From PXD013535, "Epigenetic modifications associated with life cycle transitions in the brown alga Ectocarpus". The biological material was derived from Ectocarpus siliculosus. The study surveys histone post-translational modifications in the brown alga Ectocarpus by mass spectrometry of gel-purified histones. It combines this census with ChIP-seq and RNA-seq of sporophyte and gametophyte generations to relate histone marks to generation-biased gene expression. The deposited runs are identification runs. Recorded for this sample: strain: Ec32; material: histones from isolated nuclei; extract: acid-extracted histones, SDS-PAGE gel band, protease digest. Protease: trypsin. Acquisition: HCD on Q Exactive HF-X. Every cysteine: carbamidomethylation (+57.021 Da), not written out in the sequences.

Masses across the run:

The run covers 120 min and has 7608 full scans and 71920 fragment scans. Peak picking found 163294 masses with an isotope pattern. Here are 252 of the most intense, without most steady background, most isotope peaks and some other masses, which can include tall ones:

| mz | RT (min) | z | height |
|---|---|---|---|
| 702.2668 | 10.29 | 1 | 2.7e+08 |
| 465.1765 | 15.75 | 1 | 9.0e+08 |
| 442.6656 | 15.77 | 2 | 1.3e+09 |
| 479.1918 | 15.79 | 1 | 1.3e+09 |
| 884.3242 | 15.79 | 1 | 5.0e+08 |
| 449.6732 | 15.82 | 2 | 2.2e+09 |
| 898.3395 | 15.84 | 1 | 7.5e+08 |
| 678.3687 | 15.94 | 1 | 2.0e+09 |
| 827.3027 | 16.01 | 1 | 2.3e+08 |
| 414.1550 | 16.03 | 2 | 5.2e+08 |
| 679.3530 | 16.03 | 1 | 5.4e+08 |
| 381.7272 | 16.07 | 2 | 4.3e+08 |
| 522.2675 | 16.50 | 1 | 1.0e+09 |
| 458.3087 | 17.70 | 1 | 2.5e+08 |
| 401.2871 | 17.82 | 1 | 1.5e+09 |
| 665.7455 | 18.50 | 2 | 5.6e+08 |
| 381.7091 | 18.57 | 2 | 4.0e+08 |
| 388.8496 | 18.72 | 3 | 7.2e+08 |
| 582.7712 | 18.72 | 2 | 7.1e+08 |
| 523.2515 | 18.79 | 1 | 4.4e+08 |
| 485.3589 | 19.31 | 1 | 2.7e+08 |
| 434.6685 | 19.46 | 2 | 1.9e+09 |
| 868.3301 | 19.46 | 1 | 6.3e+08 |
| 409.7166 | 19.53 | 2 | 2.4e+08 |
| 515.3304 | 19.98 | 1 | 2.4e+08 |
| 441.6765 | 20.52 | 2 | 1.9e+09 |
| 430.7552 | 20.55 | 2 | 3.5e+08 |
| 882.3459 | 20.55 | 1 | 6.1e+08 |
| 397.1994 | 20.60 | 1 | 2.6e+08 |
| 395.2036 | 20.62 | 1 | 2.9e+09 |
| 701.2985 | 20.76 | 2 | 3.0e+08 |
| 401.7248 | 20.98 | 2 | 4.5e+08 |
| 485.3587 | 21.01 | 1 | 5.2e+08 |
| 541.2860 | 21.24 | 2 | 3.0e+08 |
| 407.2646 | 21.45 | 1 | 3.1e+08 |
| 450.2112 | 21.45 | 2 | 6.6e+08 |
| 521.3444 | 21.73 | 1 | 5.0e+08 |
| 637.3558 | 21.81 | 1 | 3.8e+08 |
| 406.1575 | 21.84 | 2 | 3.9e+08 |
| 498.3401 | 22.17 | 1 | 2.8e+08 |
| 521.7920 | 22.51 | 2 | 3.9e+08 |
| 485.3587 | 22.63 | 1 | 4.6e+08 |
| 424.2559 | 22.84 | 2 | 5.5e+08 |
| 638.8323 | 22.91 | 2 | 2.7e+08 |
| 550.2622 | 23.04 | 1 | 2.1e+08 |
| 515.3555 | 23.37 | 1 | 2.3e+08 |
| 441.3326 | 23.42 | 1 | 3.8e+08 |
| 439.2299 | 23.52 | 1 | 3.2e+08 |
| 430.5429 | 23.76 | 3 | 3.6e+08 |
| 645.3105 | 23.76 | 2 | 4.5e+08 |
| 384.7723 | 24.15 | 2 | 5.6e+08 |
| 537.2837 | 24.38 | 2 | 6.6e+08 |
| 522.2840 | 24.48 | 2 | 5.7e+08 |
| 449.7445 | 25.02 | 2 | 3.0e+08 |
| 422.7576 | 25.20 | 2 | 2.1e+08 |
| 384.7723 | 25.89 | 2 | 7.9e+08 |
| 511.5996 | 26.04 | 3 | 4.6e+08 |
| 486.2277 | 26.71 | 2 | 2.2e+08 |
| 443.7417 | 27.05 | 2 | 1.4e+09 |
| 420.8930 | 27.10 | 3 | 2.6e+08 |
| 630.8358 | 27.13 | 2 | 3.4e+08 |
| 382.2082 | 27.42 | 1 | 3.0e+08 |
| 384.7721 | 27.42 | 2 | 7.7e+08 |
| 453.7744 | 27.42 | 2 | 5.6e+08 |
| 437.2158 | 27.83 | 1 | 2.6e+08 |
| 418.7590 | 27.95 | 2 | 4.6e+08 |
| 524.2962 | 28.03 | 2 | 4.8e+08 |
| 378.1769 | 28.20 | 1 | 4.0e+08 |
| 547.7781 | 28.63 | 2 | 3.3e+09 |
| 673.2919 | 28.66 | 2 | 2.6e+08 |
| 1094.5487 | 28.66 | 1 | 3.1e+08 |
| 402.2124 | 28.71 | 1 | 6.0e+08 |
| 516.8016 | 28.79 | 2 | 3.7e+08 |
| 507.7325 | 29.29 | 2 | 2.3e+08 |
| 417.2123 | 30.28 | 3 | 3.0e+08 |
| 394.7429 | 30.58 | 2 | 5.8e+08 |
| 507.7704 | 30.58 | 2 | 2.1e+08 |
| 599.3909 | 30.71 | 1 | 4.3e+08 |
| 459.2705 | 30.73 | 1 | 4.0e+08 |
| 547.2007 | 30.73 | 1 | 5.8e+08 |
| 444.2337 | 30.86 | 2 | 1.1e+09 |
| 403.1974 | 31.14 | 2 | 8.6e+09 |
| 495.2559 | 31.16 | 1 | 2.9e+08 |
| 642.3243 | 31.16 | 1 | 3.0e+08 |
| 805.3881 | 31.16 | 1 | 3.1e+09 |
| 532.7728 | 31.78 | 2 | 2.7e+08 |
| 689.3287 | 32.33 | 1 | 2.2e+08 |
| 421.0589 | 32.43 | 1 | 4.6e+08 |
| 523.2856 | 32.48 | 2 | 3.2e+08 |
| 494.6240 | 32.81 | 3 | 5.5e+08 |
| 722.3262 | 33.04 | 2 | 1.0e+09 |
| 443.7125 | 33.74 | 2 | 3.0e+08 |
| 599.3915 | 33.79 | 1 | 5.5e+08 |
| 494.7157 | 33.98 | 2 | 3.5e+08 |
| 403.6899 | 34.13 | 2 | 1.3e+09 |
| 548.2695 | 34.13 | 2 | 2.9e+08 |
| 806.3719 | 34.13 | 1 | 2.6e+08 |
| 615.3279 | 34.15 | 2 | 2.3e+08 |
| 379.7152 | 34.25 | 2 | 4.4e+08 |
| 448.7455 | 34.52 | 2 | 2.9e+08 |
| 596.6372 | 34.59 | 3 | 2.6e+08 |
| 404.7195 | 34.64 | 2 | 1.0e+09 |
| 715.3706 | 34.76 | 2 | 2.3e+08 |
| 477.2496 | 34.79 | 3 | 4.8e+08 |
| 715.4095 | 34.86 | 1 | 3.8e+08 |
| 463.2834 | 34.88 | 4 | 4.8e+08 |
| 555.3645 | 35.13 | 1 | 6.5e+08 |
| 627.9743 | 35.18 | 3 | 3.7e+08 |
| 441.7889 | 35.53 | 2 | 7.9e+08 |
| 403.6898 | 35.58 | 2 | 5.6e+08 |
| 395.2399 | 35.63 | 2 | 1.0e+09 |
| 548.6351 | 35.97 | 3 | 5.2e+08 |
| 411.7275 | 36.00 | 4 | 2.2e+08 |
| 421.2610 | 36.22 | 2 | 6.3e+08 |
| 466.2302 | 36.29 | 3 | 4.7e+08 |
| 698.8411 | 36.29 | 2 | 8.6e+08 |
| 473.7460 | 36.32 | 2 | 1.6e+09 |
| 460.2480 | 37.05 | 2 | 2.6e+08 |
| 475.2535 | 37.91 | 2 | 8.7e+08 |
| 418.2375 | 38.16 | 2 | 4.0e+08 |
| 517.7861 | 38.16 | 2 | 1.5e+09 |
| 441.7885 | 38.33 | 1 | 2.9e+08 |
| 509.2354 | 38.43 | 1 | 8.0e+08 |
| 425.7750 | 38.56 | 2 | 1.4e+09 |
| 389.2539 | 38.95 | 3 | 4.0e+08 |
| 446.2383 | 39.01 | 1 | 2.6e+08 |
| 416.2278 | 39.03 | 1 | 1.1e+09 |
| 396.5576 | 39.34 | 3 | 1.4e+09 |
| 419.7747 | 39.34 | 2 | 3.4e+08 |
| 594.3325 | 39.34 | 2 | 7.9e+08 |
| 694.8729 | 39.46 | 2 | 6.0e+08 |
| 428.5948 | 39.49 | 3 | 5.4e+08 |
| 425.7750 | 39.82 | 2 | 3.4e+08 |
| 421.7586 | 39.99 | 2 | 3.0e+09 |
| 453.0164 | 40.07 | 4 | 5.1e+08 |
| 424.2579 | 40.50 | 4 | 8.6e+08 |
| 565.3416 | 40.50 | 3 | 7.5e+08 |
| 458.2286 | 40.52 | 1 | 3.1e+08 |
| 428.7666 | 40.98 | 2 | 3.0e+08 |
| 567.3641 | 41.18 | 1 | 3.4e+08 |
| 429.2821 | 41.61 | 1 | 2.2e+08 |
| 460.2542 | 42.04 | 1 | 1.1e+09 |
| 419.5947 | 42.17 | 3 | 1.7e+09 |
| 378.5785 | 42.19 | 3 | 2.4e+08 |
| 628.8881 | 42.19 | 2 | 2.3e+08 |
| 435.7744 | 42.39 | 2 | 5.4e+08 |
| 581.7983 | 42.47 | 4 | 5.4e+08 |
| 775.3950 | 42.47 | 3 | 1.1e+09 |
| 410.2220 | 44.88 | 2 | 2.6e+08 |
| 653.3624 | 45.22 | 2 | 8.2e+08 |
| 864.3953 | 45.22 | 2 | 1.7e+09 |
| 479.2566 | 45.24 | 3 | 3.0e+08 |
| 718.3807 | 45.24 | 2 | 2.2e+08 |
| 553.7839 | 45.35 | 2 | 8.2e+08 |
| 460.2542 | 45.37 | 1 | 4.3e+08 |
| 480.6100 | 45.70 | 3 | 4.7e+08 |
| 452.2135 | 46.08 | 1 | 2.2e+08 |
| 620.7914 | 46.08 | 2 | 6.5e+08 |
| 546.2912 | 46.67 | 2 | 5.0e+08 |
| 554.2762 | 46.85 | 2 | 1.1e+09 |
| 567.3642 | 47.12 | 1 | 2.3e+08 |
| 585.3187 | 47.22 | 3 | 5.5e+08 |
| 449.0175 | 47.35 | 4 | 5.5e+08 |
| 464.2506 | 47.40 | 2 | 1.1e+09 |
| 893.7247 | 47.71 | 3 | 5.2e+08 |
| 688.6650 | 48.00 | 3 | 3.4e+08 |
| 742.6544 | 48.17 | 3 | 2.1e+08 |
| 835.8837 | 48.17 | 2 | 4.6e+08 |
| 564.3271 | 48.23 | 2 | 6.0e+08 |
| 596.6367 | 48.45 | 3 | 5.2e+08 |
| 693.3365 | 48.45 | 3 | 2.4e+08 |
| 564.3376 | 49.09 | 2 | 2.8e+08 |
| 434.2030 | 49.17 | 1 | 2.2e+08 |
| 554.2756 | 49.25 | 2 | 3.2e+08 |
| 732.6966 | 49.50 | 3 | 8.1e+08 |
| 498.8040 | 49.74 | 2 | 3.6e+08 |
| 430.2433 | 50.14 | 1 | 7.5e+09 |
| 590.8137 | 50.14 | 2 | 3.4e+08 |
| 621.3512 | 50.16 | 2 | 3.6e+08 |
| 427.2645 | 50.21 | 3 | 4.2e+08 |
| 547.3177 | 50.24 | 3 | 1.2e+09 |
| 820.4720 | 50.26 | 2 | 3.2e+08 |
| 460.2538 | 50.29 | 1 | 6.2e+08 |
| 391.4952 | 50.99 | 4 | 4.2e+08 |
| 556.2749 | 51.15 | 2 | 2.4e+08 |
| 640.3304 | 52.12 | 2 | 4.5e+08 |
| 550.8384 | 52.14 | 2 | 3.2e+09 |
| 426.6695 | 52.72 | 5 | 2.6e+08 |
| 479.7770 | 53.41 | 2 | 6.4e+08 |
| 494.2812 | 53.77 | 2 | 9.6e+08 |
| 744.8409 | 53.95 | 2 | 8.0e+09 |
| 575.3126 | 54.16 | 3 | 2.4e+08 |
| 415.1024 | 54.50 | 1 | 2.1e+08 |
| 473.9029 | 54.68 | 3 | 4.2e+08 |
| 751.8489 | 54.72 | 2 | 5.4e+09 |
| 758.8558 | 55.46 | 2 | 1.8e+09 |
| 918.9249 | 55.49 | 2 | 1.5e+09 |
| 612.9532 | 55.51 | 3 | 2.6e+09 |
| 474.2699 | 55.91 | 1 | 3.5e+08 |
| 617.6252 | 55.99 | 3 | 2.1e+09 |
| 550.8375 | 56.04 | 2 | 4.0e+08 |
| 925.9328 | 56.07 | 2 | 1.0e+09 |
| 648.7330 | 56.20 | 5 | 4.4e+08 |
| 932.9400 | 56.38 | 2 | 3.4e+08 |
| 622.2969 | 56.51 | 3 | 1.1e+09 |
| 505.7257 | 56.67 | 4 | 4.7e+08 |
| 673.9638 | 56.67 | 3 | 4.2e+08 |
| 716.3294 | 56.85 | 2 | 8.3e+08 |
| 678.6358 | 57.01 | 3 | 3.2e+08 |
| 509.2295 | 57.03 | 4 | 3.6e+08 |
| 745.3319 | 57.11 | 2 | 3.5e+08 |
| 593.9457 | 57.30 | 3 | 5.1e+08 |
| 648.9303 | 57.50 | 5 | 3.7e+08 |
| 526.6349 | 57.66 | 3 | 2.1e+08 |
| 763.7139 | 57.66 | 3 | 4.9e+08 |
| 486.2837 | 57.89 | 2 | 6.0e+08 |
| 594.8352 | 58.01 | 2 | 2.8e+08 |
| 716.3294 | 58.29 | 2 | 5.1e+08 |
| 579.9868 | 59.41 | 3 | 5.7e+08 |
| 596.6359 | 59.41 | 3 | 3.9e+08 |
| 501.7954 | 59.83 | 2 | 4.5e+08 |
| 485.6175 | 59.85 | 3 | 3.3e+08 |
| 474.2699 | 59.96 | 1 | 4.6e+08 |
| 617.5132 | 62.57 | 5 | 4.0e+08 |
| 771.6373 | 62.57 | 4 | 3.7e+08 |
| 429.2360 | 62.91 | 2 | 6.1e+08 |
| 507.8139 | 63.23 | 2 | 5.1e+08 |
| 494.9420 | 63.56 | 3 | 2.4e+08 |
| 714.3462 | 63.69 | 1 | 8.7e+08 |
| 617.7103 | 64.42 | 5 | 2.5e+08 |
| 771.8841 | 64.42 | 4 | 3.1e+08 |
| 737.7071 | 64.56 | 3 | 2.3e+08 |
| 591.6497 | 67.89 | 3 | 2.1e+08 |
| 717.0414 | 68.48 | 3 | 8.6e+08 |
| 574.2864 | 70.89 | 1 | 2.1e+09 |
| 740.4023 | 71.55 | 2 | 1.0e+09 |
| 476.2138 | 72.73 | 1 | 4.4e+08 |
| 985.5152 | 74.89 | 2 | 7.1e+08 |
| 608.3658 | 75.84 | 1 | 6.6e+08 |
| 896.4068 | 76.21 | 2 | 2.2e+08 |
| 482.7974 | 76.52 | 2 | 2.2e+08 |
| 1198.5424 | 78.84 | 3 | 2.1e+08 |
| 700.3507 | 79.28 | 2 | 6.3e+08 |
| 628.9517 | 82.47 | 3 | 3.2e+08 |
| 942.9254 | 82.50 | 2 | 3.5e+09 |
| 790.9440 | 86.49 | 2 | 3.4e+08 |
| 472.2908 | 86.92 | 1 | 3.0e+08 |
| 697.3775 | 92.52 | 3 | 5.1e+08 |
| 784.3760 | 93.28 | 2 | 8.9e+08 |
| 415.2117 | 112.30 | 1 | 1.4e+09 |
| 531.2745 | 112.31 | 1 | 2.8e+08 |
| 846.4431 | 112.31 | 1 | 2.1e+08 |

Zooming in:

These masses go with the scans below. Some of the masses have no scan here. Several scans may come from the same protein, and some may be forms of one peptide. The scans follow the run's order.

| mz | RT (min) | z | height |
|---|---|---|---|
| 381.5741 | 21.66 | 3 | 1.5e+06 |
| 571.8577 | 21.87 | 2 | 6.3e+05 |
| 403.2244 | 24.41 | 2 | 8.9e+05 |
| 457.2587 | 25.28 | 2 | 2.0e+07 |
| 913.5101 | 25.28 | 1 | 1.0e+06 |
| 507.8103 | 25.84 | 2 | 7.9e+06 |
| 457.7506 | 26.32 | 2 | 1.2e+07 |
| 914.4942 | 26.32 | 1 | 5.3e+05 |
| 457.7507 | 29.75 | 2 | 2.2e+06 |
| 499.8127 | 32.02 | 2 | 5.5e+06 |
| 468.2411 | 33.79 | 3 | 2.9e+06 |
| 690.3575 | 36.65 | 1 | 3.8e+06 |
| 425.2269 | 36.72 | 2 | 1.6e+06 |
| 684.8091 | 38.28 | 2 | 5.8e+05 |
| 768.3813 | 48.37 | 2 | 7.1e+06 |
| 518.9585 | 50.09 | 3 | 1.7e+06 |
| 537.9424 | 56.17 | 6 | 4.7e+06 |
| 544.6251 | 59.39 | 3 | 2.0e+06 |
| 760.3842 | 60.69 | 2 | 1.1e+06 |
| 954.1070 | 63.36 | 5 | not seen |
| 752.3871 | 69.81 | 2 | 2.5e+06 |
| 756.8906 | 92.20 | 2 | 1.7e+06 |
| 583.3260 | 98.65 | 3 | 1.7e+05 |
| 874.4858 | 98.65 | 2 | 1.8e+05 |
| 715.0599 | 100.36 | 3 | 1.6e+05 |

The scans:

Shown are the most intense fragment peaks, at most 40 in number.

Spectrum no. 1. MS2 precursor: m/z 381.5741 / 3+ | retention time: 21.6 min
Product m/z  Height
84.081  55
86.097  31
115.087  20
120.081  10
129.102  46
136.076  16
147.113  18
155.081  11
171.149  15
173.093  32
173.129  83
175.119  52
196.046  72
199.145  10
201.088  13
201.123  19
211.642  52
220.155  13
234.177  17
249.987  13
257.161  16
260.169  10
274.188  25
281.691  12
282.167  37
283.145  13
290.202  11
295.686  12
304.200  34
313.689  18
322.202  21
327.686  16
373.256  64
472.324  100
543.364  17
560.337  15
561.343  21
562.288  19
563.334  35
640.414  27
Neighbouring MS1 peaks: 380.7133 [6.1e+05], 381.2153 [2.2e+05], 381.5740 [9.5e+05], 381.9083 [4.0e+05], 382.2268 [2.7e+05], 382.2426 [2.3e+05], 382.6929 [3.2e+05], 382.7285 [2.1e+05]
Best candidate: KKVM(ox)PAVVVR, 99%
Source protein: 60S ribosomal protein L23 (Esi_0174_0048, D8LGN4)
Assigned peaks: {"y4": 472.324, "y3": 373.256, "imm. K-17": 84.081, "y1": 175.119, "b2^2": 129.102, "y6": 640.414, "y2": 274.188, "y5": 543.364, "y2-17": 257.161, "b6-17^2": 327.686}

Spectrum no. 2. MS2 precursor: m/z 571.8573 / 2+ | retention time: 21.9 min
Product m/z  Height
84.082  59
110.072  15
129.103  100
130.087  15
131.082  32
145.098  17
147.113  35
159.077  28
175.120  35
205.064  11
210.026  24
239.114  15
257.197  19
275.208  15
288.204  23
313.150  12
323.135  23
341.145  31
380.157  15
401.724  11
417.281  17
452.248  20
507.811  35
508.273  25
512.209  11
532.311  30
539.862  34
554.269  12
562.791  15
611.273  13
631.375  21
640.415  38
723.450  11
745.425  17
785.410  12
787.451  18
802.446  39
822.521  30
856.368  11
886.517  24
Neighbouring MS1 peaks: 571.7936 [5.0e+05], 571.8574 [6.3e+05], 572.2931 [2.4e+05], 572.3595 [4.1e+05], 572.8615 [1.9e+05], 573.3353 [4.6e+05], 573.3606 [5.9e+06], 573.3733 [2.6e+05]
Best candidate: KKVM(ox)PAVVVR, 99%
Source protein: 60S ribosomal protein L23 (Esi_0174_0048, D8LGN4)
Assigned peaks: {"imm. K-17": 84.082, "y6": 640.415, "y1": 175.120, "y9^2": 507.811, "parent-64^2": 539.862, "y8-64": 822.521, "y8": 886.517, "b2": 257.197, "y7": 787.451, "y7-64": 723.450}

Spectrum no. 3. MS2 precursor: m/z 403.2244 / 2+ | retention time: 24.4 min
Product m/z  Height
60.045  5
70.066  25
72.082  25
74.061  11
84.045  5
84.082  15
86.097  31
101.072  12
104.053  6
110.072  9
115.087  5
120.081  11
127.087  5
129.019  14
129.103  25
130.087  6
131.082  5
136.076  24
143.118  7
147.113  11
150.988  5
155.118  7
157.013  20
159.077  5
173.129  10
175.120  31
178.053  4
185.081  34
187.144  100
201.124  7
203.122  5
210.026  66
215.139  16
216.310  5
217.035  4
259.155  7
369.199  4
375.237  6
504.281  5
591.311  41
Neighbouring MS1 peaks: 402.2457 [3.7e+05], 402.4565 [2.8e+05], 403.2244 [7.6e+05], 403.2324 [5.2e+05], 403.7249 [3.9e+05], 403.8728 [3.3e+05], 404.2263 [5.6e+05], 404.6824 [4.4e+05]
Best candidate: TLSETVR, 99%
Source protein: magnesium chelatase (CHLH1, D7FW04)
Assigned peaks: {"a2": 187.144, "y5": 591.311, "y1": 175.120, "imm. L/I": 86.097, "imm. V": 72.082, "b2": 215.139, "a1": 74.061, "int. LS-28": 173.129, "int. LS": 201.124, "y3": 375.237, "y4": 504.281, "imm. E-18": 84.045, "imm. S": 60.045}

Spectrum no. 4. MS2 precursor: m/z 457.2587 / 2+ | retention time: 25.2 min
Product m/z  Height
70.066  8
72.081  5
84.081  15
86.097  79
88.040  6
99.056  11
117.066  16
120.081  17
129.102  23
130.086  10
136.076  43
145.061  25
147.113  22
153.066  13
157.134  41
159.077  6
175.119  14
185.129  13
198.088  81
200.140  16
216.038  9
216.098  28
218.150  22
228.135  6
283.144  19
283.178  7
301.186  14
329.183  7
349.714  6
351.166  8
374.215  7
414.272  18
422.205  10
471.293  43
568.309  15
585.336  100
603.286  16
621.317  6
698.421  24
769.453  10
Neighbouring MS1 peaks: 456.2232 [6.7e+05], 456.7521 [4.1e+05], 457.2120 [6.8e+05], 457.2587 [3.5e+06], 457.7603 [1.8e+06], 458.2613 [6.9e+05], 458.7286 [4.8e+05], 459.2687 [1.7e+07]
Best candidate: GSAINGPVAK, 99%
Source protein: 60S ribosomal protein L23 (Esi_0174_0048, D8LGN4)
Assigned peaks: {"y6": 585.336, "b3-18": 198.088, "imm. L/I": 86.097, "y5": 471.293, "int. AI-28": 157.134, "b3": 216.098, "b2": 145.061, "y7": 698.421, "y1-18": 129.102, "y2": 218.150, "y1": 147.113, "y4": 414.272, "a2": 117.066, "y2-18": 200.140, "y6-17": 568.309, "imm. K-17": 84.081, "a4": 301.186, "int. AI": 185.129, "y8": 769.453, "y1-17": 130.086, "imm. P": 70.066, "b4": 329.183, "int. SA": 159.077, "y7^2": 349.714, "int. IN": 228.135, "imm. V": 72.081}

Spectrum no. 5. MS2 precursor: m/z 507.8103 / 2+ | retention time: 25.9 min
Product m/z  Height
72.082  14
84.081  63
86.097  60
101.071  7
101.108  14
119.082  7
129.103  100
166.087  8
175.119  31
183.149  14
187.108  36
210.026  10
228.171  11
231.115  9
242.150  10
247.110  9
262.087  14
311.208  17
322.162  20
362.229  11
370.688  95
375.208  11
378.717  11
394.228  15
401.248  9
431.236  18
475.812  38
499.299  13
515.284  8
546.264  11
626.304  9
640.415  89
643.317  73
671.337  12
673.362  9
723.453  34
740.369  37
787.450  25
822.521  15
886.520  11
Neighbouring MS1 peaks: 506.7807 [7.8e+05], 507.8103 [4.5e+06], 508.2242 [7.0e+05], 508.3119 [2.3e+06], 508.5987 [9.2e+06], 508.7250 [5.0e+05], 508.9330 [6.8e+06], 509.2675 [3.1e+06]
Against scan 2, the neutral mass is about 128.09 Da lighter. The peaks in common include that scan's y1, y6, y7 and y8.
Best candidate: KVM(ox)PAVVVR, 99%
Source protein: 60S ribosomal protein L23 (Esi_0174_0048, D8LGN4)
Assigned peaks: {"y6": 640.415, "imm. K-17": 84.081, "parent-64^2": 475.812, "y7-64": 723.453, "y1": 175.119, "y7": 787.450, "b3-64": 311.208, "y8-64": 822.521, "y7^2": 394.228, "imm. V": 72.082, "a1": 101.108, "parent-17^2": 499.299, "b3": 375.208, "b2": 228.171, "y7-64^2": 362.229, "y8": 886.520}

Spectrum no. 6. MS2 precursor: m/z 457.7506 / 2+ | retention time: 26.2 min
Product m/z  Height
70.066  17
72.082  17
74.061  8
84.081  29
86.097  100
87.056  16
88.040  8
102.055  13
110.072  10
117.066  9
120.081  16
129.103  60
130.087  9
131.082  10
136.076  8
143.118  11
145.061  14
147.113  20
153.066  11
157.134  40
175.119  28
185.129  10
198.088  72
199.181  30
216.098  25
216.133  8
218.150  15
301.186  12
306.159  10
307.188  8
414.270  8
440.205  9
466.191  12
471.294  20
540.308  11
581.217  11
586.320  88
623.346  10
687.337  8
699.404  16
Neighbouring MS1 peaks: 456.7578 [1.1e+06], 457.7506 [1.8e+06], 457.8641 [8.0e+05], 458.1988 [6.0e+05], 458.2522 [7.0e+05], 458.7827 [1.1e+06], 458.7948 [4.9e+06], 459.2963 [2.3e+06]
Against scan 4, this peptide measures about 0.98 Da heavier. Recurring here: scan 4's b2, b3, y1, y2, y4 and y5. Shifted by that mass: that scan's y6 to 586.320, y7 to 699.404.
Best candidate: GSAIN(deam)GPVAK, 99%
Source protein: 60S ribosomal protein L23 (Esi_0174_0048, D8LGN4)
Assigned peaks: {"imm. L/I": 86.097, "y6": 586.320, "b3-18": 198.088, "y1-18": 129.103, "int. AI-28": 157.134, "imm. K-17": 84.081, "b3": 216.098, "y1": 147.113, "y5": 471.294, "imm. V": 72.082, "imm. P": 70.066, "y7": 699.404, "y2": 218.150, "b2": 145.061, "int. AI": 185.129, "a2": 117.066, "y1-17": 130.087, "y4": 414.270}

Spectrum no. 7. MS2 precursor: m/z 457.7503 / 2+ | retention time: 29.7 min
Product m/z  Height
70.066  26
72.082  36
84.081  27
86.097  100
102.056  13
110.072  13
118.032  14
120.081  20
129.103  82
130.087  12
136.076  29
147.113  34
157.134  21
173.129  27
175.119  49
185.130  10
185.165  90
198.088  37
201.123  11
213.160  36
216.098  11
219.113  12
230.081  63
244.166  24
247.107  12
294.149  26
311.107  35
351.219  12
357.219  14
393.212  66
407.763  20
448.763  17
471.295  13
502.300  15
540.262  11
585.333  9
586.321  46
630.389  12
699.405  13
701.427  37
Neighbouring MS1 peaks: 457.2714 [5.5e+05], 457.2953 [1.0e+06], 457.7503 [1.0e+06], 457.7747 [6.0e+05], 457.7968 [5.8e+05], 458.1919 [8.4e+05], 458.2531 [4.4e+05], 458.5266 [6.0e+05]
Same precursor as scan 6, but 3 min later. Shared peaks include that scan's b3, y1, y5, y6 and y7.
Best candidate: GSAIN(deam)GPVAK, 85%
Source protein: 60S ribosomal protein L23 (Esi_0174_0048, D8LGN4)
Assigned peaks: {"imm. L/I": 86.097, "y1-18": 129.103, "y6": 586.321, "b3-18": 198.088, "imm. V": 72.082, "y1": 147.113, "imm. K-17": 84.081, "imm. P": 70.066, "y7": 699.405, "y5": 471.295, "y1-17": 130.087, "y2-17": 201.123, "b3": 216.098}

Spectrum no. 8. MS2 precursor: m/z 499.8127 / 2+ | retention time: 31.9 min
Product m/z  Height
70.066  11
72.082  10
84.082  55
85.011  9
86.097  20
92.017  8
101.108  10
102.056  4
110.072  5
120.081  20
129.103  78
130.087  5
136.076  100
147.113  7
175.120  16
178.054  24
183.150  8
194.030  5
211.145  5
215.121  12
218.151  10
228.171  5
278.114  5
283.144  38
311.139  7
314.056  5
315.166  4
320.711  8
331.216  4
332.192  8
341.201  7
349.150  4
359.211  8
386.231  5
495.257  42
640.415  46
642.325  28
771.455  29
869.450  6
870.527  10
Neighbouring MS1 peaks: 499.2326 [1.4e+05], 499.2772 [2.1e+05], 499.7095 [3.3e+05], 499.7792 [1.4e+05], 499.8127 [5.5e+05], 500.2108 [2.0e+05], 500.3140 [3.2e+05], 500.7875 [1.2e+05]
Relative to scan 5, the neutral mass is about 16.00 Da lighter. Recurring here: scan 5's b2, y1 and y6. Moved by the same mass, divided by the ion's charge: scan 5's b3 to 359.211, y7 to 771.455, y7^2 to 386.231, y8 to 870.527.
Best candidate: KVMPAVVVR, 99%
Source protein: 60S ribosomal protein L23 (Esi_0174_0048, D8LGN4)
Assigned peaks: {"imm. K-17": 84.082, "y6": 640.415, "y7": 771.455, "y1": 175.120, "imm. P": 70.066, "imm. V": 72.082, "y8": 870.527, "a1": 101.108, "b3": 359.211, "y6^2": 320.711, "b3-18": 341.201, "b2": 228.171, "y7^2": 386.231, "b2-17": 211.145, "a3": 331.216}

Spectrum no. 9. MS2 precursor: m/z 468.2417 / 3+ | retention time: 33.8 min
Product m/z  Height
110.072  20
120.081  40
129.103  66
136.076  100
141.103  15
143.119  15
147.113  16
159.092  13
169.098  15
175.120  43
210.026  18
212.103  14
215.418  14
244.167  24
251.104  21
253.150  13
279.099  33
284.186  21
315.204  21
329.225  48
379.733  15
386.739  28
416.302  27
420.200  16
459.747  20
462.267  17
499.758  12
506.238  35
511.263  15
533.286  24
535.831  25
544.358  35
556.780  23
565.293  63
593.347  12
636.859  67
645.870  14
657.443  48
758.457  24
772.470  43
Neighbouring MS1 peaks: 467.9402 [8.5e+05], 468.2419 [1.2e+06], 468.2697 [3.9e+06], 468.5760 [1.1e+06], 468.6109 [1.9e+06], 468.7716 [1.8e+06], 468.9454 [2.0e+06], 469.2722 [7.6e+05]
Best candidate: no peptide assigned

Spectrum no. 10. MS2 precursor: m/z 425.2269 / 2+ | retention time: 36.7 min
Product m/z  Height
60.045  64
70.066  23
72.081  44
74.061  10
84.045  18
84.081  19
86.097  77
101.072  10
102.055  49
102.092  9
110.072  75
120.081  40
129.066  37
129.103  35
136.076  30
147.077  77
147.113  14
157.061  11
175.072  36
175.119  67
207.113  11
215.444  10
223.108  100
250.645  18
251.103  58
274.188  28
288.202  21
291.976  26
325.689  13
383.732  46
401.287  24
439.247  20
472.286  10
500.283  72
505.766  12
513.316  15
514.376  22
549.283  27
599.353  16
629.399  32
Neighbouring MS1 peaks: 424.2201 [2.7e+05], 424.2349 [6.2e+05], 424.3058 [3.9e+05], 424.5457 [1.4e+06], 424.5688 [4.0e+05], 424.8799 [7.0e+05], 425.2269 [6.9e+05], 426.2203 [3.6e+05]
Best candidate: SYVPEVR, 90%
Source protein: magnesium chelatase (CHLH1, D7FW04)
Assigned peaks: {"a2": 223.108, "y4": 500.283, "y1": 175.119, "a1": 60.045, "b2": 251.103, "imm. E": 102.055, "imm. V": 72.081, "imm. Y": 136.076, "y2": 274.188, "imm. P": 70.066, "y4^2": 250.645, "imm. E-18": 84.045, "y5": 599.353}

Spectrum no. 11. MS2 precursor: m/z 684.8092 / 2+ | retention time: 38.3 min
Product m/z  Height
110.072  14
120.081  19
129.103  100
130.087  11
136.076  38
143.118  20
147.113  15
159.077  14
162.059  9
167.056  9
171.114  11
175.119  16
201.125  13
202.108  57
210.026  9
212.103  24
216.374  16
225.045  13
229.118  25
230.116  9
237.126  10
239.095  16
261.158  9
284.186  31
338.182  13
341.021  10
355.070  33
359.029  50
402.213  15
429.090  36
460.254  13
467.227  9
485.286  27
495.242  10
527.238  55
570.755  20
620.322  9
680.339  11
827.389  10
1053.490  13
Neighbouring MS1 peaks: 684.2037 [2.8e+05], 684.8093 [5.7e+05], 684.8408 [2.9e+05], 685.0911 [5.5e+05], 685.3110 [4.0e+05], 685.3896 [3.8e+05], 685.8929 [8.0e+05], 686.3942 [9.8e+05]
Best candidate: IDSPEM(ox)NVEYR, 99%
Source protein: magnesium chelatase (CHLH1, D7FW04)
Assigned peaks: {"y8^2": 527.238, "imm. Y": 136.076, "b2": 229.118, "y9^2": 570.755, "y1": 175.119, "y2": 338.182, "a2": 201.125, "y5": 680.339, "y8-64^2": 495.242, "y3": 467.227}

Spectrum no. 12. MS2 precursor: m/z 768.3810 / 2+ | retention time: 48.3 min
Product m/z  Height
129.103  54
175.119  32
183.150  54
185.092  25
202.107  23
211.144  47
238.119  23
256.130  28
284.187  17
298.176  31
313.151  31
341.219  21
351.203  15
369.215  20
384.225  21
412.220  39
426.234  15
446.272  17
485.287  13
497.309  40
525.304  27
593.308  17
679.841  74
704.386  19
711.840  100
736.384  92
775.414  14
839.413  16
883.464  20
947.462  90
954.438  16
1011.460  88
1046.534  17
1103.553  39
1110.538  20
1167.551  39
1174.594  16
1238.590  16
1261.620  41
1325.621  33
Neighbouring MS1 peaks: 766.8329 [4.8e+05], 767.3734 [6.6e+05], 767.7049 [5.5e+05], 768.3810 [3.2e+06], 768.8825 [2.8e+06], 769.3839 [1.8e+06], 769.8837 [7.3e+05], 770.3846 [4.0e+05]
Best candidate: LPSAGVGDM(ox)VM(ox)ATVR, 99%
Source protein: 60S ribosomal protein L23 (Esi_0174_0048, D8LGN4)
Assigned peaks: {"y14^2": 711.840, "parent-64^2": 736.384, "y9-64": 947.462, "y9": 1011.460, "y14-64^2": 679.841, "a2": 183.150, "b2": 211.144, "y13-64": 1261.620, "a6": 497.309, "y11-64": 1103.553, "int. PSAGV": 412.220, "y11": 1167.551, "y13": 1325.621, "y1": 175.119, "int. PSAG": 313.151, "b3": 298.176, "int. PSA": 256.130, "b6": 525.304, "int. PS": 185.092, "int. PSA-18": 238.119, "a4": 341.219, "b4": 369.215, "y10": 1110.538, "y10-64": 1046.534, "y4": 446.272, "y5": 593.308, "y7": 839.413, "y12": 1238.590, "y8": 954.438, "y12-64": 1174.594, "b5": 426.234, "b4-18": 351.203, "y7-64": 775.414}

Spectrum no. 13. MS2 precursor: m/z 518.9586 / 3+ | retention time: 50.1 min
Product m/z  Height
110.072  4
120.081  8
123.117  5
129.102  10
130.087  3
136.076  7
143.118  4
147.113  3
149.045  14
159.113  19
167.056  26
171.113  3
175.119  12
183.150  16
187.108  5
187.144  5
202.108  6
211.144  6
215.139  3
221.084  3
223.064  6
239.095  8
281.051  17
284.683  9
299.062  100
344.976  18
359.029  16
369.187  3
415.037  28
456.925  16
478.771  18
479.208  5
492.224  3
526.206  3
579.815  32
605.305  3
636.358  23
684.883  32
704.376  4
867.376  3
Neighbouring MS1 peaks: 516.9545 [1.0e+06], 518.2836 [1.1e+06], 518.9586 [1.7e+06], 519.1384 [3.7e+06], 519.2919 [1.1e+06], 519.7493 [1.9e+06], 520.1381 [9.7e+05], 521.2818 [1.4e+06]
Best candidate: SVPLSDRVQLVADR, 90%
Source protein: magnesium chelatase (CHLH1, D7FW04)
Assigned peaks: {"y12^2": 684.883, "y10^2": 579.815, "y11^2": 636.358, "a2": 159.113, "y12^3": 456.925, "y1": 175.119, "b2": 187.108}

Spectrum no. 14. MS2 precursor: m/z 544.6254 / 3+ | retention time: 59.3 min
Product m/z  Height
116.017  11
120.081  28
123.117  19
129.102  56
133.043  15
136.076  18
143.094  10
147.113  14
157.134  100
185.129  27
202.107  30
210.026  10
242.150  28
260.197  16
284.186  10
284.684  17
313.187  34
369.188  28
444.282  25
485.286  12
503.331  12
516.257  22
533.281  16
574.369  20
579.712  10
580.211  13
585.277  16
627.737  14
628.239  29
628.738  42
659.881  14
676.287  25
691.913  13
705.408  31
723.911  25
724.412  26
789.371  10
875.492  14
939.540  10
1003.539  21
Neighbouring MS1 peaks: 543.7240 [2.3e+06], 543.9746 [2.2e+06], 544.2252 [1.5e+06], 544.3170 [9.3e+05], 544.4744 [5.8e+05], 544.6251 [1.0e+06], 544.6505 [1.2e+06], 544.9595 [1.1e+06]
Best candidate: LPSAGVGDMVMATVRK, 90%
Source protein: 60S ribosomal protein L23 (Esi_0174_0048, D8LGN4)
Assigned peaks: {"y1-18": 129.102, "y6": 705.408, "y5": 574.369, "y1": 147.113, "y4": 503.331}

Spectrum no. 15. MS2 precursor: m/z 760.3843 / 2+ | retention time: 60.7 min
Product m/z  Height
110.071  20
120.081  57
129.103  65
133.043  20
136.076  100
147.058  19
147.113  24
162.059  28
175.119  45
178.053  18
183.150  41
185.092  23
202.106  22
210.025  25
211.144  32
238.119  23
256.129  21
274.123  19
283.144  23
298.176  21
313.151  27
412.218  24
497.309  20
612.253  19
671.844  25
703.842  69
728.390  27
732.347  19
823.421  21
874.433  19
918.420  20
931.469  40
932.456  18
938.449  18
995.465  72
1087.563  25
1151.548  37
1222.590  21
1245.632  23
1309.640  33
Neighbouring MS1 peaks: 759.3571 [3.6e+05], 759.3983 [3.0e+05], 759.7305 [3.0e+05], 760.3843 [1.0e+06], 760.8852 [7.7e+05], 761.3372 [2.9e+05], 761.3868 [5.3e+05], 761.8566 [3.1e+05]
Against scan 12, this peptide measures about 15.99 Da lighter. Recurring here: scan 12's b2, b3 and y1. Shifted by that mass: that scan's y7 to 823.421, y8 to 938.449, y9 to 995.465, y11 to 1151.548, y12 to 1222.590.
Best candidate: LPSAGVGDMVM(ox)ATVR, 60%; or LPSAGVGDM(ox)VMATVR, 35%
The doubt is over which residue is modified.
Source protein: 60S ribosomal protein L23 (Esi_0174_0048, D8LGN4)
Assigned peaks (first sequence): {"y9": 995.465, "y14^2": 703.842, "y1": 175.119, "a2": 183.150, "y9-64": 931.469, "y11": 1151.548, "y13": 1309.640, "b2": 211.144, "parent-64^2": 728.390, "int. PSAG": 313.151, "y14-64^2": 671.844, "y11-64": 1087.563, "y7^2": 412.218, "int. PSA-18": 238.119, "y13-64": 1245.632, "b3": 298.176, "y7": 823.421, "int. PSA": 256.129, "y12": 1222.590, "y8": 938.449}

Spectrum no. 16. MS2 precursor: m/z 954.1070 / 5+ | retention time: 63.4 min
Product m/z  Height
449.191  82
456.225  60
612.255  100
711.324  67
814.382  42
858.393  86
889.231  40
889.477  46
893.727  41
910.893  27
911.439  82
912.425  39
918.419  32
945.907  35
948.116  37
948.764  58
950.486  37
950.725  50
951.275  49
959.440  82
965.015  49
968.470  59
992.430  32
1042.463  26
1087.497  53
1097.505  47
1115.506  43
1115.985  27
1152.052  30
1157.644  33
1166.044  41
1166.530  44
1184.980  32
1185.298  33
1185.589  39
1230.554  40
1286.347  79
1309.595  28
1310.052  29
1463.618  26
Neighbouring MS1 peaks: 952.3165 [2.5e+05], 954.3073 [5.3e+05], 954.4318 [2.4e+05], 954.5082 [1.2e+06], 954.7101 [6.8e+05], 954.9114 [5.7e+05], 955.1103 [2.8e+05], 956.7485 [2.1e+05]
Best candidate: unassigned

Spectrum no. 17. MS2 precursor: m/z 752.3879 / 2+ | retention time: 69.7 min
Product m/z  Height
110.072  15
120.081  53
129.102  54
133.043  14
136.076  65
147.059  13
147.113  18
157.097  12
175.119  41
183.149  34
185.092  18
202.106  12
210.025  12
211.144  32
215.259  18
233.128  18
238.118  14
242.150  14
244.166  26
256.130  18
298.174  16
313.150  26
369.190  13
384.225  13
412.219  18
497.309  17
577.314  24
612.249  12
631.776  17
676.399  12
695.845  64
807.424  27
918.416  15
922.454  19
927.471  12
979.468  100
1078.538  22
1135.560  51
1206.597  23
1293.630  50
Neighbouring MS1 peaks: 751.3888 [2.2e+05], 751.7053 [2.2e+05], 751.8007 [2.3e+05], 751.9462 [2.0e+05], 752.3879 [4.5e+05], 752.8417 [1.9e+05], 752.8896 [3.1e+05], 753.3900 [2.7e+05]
Relative to scan 12, this peptide measures about 31.99 Da lighter. Recurring here: that scan's b2, b3 and y1. Shifted by that mass: that scan's y7 to 807.424, y8 to 922.454, y9 to 979.468, y10 to 1078.538, y11 to 1135.560.
Best candidate: LPSAGVGDMVMATVR, 99%
Source protein: 60S ribosomal protein L23 (Esi_0174_0048, D8LGN4)
Assigned peaks: {"y9": 979.468, "y14^2": 695.845, "int. GV-28": 129.102, "y11": 1135.560, "y13": 1293.630, "y1": 175.119, "a2": 183.149, "b2": 211.144, "y7": 807.424, "int. PSAG": 313.150, "y5": 577.314, "y12": 1206.597, "y10": 1078.538, "y8": 922.454, "int. PSA": 256.130, "int. PS": 185.092, "int. PSAGV": 412.219, "b3": 298.174, "int. PSA-18": 238.118, "b10": 927.471, "int. GV": 157.097}

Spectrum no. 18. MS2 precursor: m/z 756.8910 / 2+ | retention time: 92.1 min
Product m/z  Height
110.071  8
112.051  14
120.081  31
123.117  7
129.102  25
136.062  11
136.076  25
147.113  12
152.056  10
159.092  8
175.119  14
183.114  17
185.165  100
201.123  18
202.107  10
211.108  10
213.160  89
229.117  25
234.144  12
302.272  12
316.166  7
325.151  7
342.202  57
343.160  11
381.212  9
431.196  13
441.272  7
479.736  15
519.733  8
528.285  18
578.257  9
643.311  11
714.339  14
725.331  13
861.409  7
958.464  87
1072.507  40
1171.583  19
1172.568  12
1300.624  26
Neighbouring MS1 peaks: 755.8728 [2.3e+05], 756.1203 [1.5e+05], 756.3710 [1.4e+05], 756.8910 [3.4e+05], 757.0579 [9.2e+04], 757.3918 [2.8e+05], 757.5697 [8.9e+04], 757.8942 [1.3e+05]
Best candidate: IVEVNPFADFFSK, 99%
Source protein: magnesium chelatase (CHLH1, D7FW04)
Assigned peaks: {"a2": 185.165, "b2": 213.160, "y8": 958.464, "b3": 342.202, "y9": 1072.507, "imm. F": 120.081, "y11": 1300.624, "int. VE": 229.117, "y1-18": 129.102, "y10": 1171.583, "int. VE-28": 201.123, "y4": 528.285, "y8^2": 479.736, "y6": 714.339, "int. PFADFF": 725.331, "y2": 234.144, "y1": 147.113, "y5": 643.311, "int. EVN": 343.160, "int. VE-18": 211.108, "y3": 381.212, "int. PFADF": 578.257, "y7": 861.409, "b4": 441.272, "int. PFA": 316.166, "int. EVN-18": 325.151}

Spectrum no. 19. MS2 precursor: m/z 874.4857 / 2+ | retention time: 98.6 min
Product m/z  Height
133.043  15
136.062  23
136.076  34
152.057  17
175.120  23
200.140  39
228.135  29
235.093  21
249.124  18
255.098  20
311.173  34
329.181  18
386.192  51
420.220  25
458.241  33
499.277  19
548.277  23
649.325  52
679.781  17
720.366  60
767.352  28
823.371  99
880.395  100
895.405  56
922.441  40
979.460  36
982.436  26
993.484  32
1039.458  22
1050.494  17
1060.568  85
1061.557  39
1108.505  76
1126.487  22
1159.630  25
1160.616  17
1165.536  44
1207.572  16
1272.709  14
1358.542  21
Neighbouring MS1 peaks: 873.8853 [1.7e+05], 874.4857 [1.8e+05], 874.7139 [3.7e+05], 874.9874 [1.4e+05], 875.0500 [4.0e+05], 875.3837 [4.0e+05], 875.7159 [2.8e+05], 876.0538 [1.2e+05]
Best candidate: NITFIVPAIEENLFK, 90%
Source protein: Large ribosomal subunit protein uL4c (rpl4, D1J751)
Assigned peaks: {"y9": 1060.568, "a2": 200.140, "b3-18": 311.173, "b4-18": 458.241, "b2": 228.135, "y10": 1159.630, "b3": 329.181, "y11": 1272.709}

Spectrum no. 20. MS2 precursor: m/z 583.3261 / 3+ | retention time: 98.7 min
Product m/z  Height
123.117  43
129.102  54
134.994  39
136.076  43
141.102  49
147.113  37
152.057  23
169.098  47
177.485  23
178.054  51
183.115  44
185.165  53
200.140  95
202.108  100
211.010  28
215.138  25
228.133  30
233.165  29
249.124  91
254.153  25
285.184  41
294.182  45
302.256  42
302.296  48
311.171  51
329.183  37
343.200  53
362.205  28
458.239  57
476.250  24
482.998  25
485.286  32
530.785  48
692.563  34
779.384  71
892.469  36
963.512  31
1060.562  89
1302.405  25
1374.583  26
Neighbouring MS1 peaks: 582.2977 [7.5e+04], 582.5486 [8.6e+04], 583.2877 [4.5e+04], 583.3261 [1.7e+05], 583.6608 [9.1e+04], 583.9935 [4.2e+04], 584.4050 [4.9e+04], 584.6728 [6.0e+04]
The same neutral mass as scan 19, at another charge and at about the same time. Recurring here: that scan's b2, b3 and y9.
Best candidate: NITFIVPAIEENLFK, 99%
Source protein: Large ribosomal subunit protein uL4c (rpl4, D1J751)
Assigned peaks: {"a2": 200.140, "y9": 1060.562, "y6": 779.384, "b4-18": 458.239, "y1-18": 129.102, "b3-18": 311.171, "y9^2": 530.785, "y2": 294.182, "y1": 147.113, "b3": 329.183, "y7": 892.469, "y8": 963.512, "b2": 228.133, "int. ITF": 362.205, "b4": 476.250}

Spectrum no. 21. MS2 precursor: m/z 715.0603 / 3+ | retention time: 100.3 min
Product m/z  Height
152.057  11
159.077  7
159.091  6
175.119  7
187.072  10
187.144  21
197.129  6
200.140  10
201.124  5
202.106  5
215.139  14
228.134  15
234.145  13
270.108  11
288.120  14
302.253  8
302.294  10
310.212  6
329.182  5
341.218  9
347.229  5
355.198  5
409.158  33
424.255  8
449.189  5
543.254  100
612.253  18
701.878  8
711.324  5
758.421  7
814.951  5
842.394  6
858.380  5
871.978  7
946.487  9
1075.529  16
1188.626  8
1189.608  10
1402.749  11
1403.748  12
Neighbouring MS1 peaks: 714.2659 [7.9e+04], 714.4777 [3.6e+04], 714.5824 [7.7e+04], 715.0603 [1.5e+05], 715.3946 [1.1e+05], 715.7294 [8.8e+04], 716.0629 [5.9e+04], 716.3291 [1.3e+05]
Best candidate: ADTLNLITLLESDHLFISK, 99%
Source protein: Large ribosomal subunit protein uL4c (rpl4, D1J751)
Assigned peaks: {"y9": 1075.529, "b3": 288.120, "y2": 234.145, "y12 isotope": 1403.748, "y12": 1402.749, "b3-18": 270.108, "b2": 187.072, "int. LNL": 341.218, "y8": 946.487, "y10": 1188.626, "y12^2": 701.878, "a2": 159.077, "y13^2": 758.421, "y15^2": 871.978, "y3": 347.229, "y14^2": 814.951, "int. TLN": 329.182}

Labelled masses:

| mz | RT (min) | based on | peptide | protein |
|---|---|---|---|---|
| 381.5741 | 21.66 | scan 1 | KKVM(ox)PAVVVR | 60S ribosomal protein L23 (D8LGN4) |
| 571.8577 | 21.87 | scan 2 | KKVM(ox)PAVVVR | 60S ribosomal protein L23 (D8LGN4) |
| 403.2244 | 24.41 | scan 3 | TLSETVR | CHLH1 |
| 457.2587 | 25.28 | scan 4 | GSAINGPVAK | 60S ribosomal protein L23 (D8LGN4) |
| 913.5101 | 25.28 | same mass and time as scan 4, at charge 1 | GSAINGPVAK | 60S ribosomal protein L23 (D8LGN4) |
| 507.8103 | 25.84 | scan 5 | KVM(ox)PAVVVR | 60S ribosomal protein L23 (D8LGN4) |
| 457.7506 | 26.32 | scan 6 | GSAIN(deam)GPVAK | 60S ribosomal protein L23 (D8LGN4) |
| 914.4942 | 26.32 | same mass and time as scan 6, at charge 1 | GSAIN(deam)GPVAK | 60S ribosomal protein L23 (D8LGN4) |
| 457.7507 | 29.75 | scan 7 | GSAIN(deam)GPVAK | 60S ribosomal protein L23 (D8LGN4) |
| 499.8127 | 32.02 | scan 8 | KVMPAVVVR | 60S ribosomal protein L23 (D8LGN4) |
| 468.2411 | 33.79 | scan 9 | no label | - |
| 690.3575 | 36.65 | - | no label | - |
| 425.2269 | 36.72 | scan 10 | SYVPEVR | CHLH1 |
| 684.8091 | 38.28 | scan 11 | IDSPEM(ox)NVEYR | CHLH1 |
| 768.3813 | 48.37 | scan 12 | LPSAGVGDM(ox)VM(ox)ATVR | 60S ribosomal protein L23 (D8LGN4) |
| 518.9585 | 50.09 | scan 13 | SVPLSDRVQLVADR | CHLH1 |
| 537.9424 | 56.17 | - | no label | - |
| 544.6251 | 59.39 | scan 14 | LPSAGVGDMVMATVRK | 60S ribosomal protein L23 (D8LGN4) |
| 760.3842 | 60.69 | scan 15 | LPSAGVGDMVM(ox)ATVR (site uncertain) | 60S ribosomal protein L23 (D8LGN4) |
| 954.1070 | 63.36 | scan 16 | no label | - |
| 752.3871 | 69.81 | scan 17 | LPSAGVGDMVMATVR | 60S ribosomal protein L23 (D8LGN4) |
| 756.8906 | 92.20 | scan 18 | IVEVNPFADFFSK | CHLH1 |
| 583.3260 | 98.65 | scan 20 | NITFIVPAIEENLFK | rpl4 |
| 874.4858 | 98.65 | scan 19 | NITFIVPAIEENLFK | rpl4 |
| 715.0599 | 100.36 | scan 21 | ADTLNLITLLESDHLFISK | rpl4 |

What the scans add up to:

- Scans 1, 2, 4, 5, 6, 7, 8, 12, 14, 15 and 17: 5 peptides of 60S ribosomal protein L23 (Esi_0174_0048, D8LGN4). These scans cover residues 52-67, 74-83 and 114-123 of its 140 residues.
- Scans 3, 10, 11, 13 and 18: 5 peptides of magnesium chelatase (CHLH1, D7FW04). These scans cover residues 305-311, 513-526, 605-615, 946-958 and 1307-1313 of its 1427 residues.
- Scans 19, 20 and 21: 2 peptides of Large ribosomal subunit protein uL4c (rpl4, D1J751). These scans cover residues 175-189 and 202-220 of its 232 residues.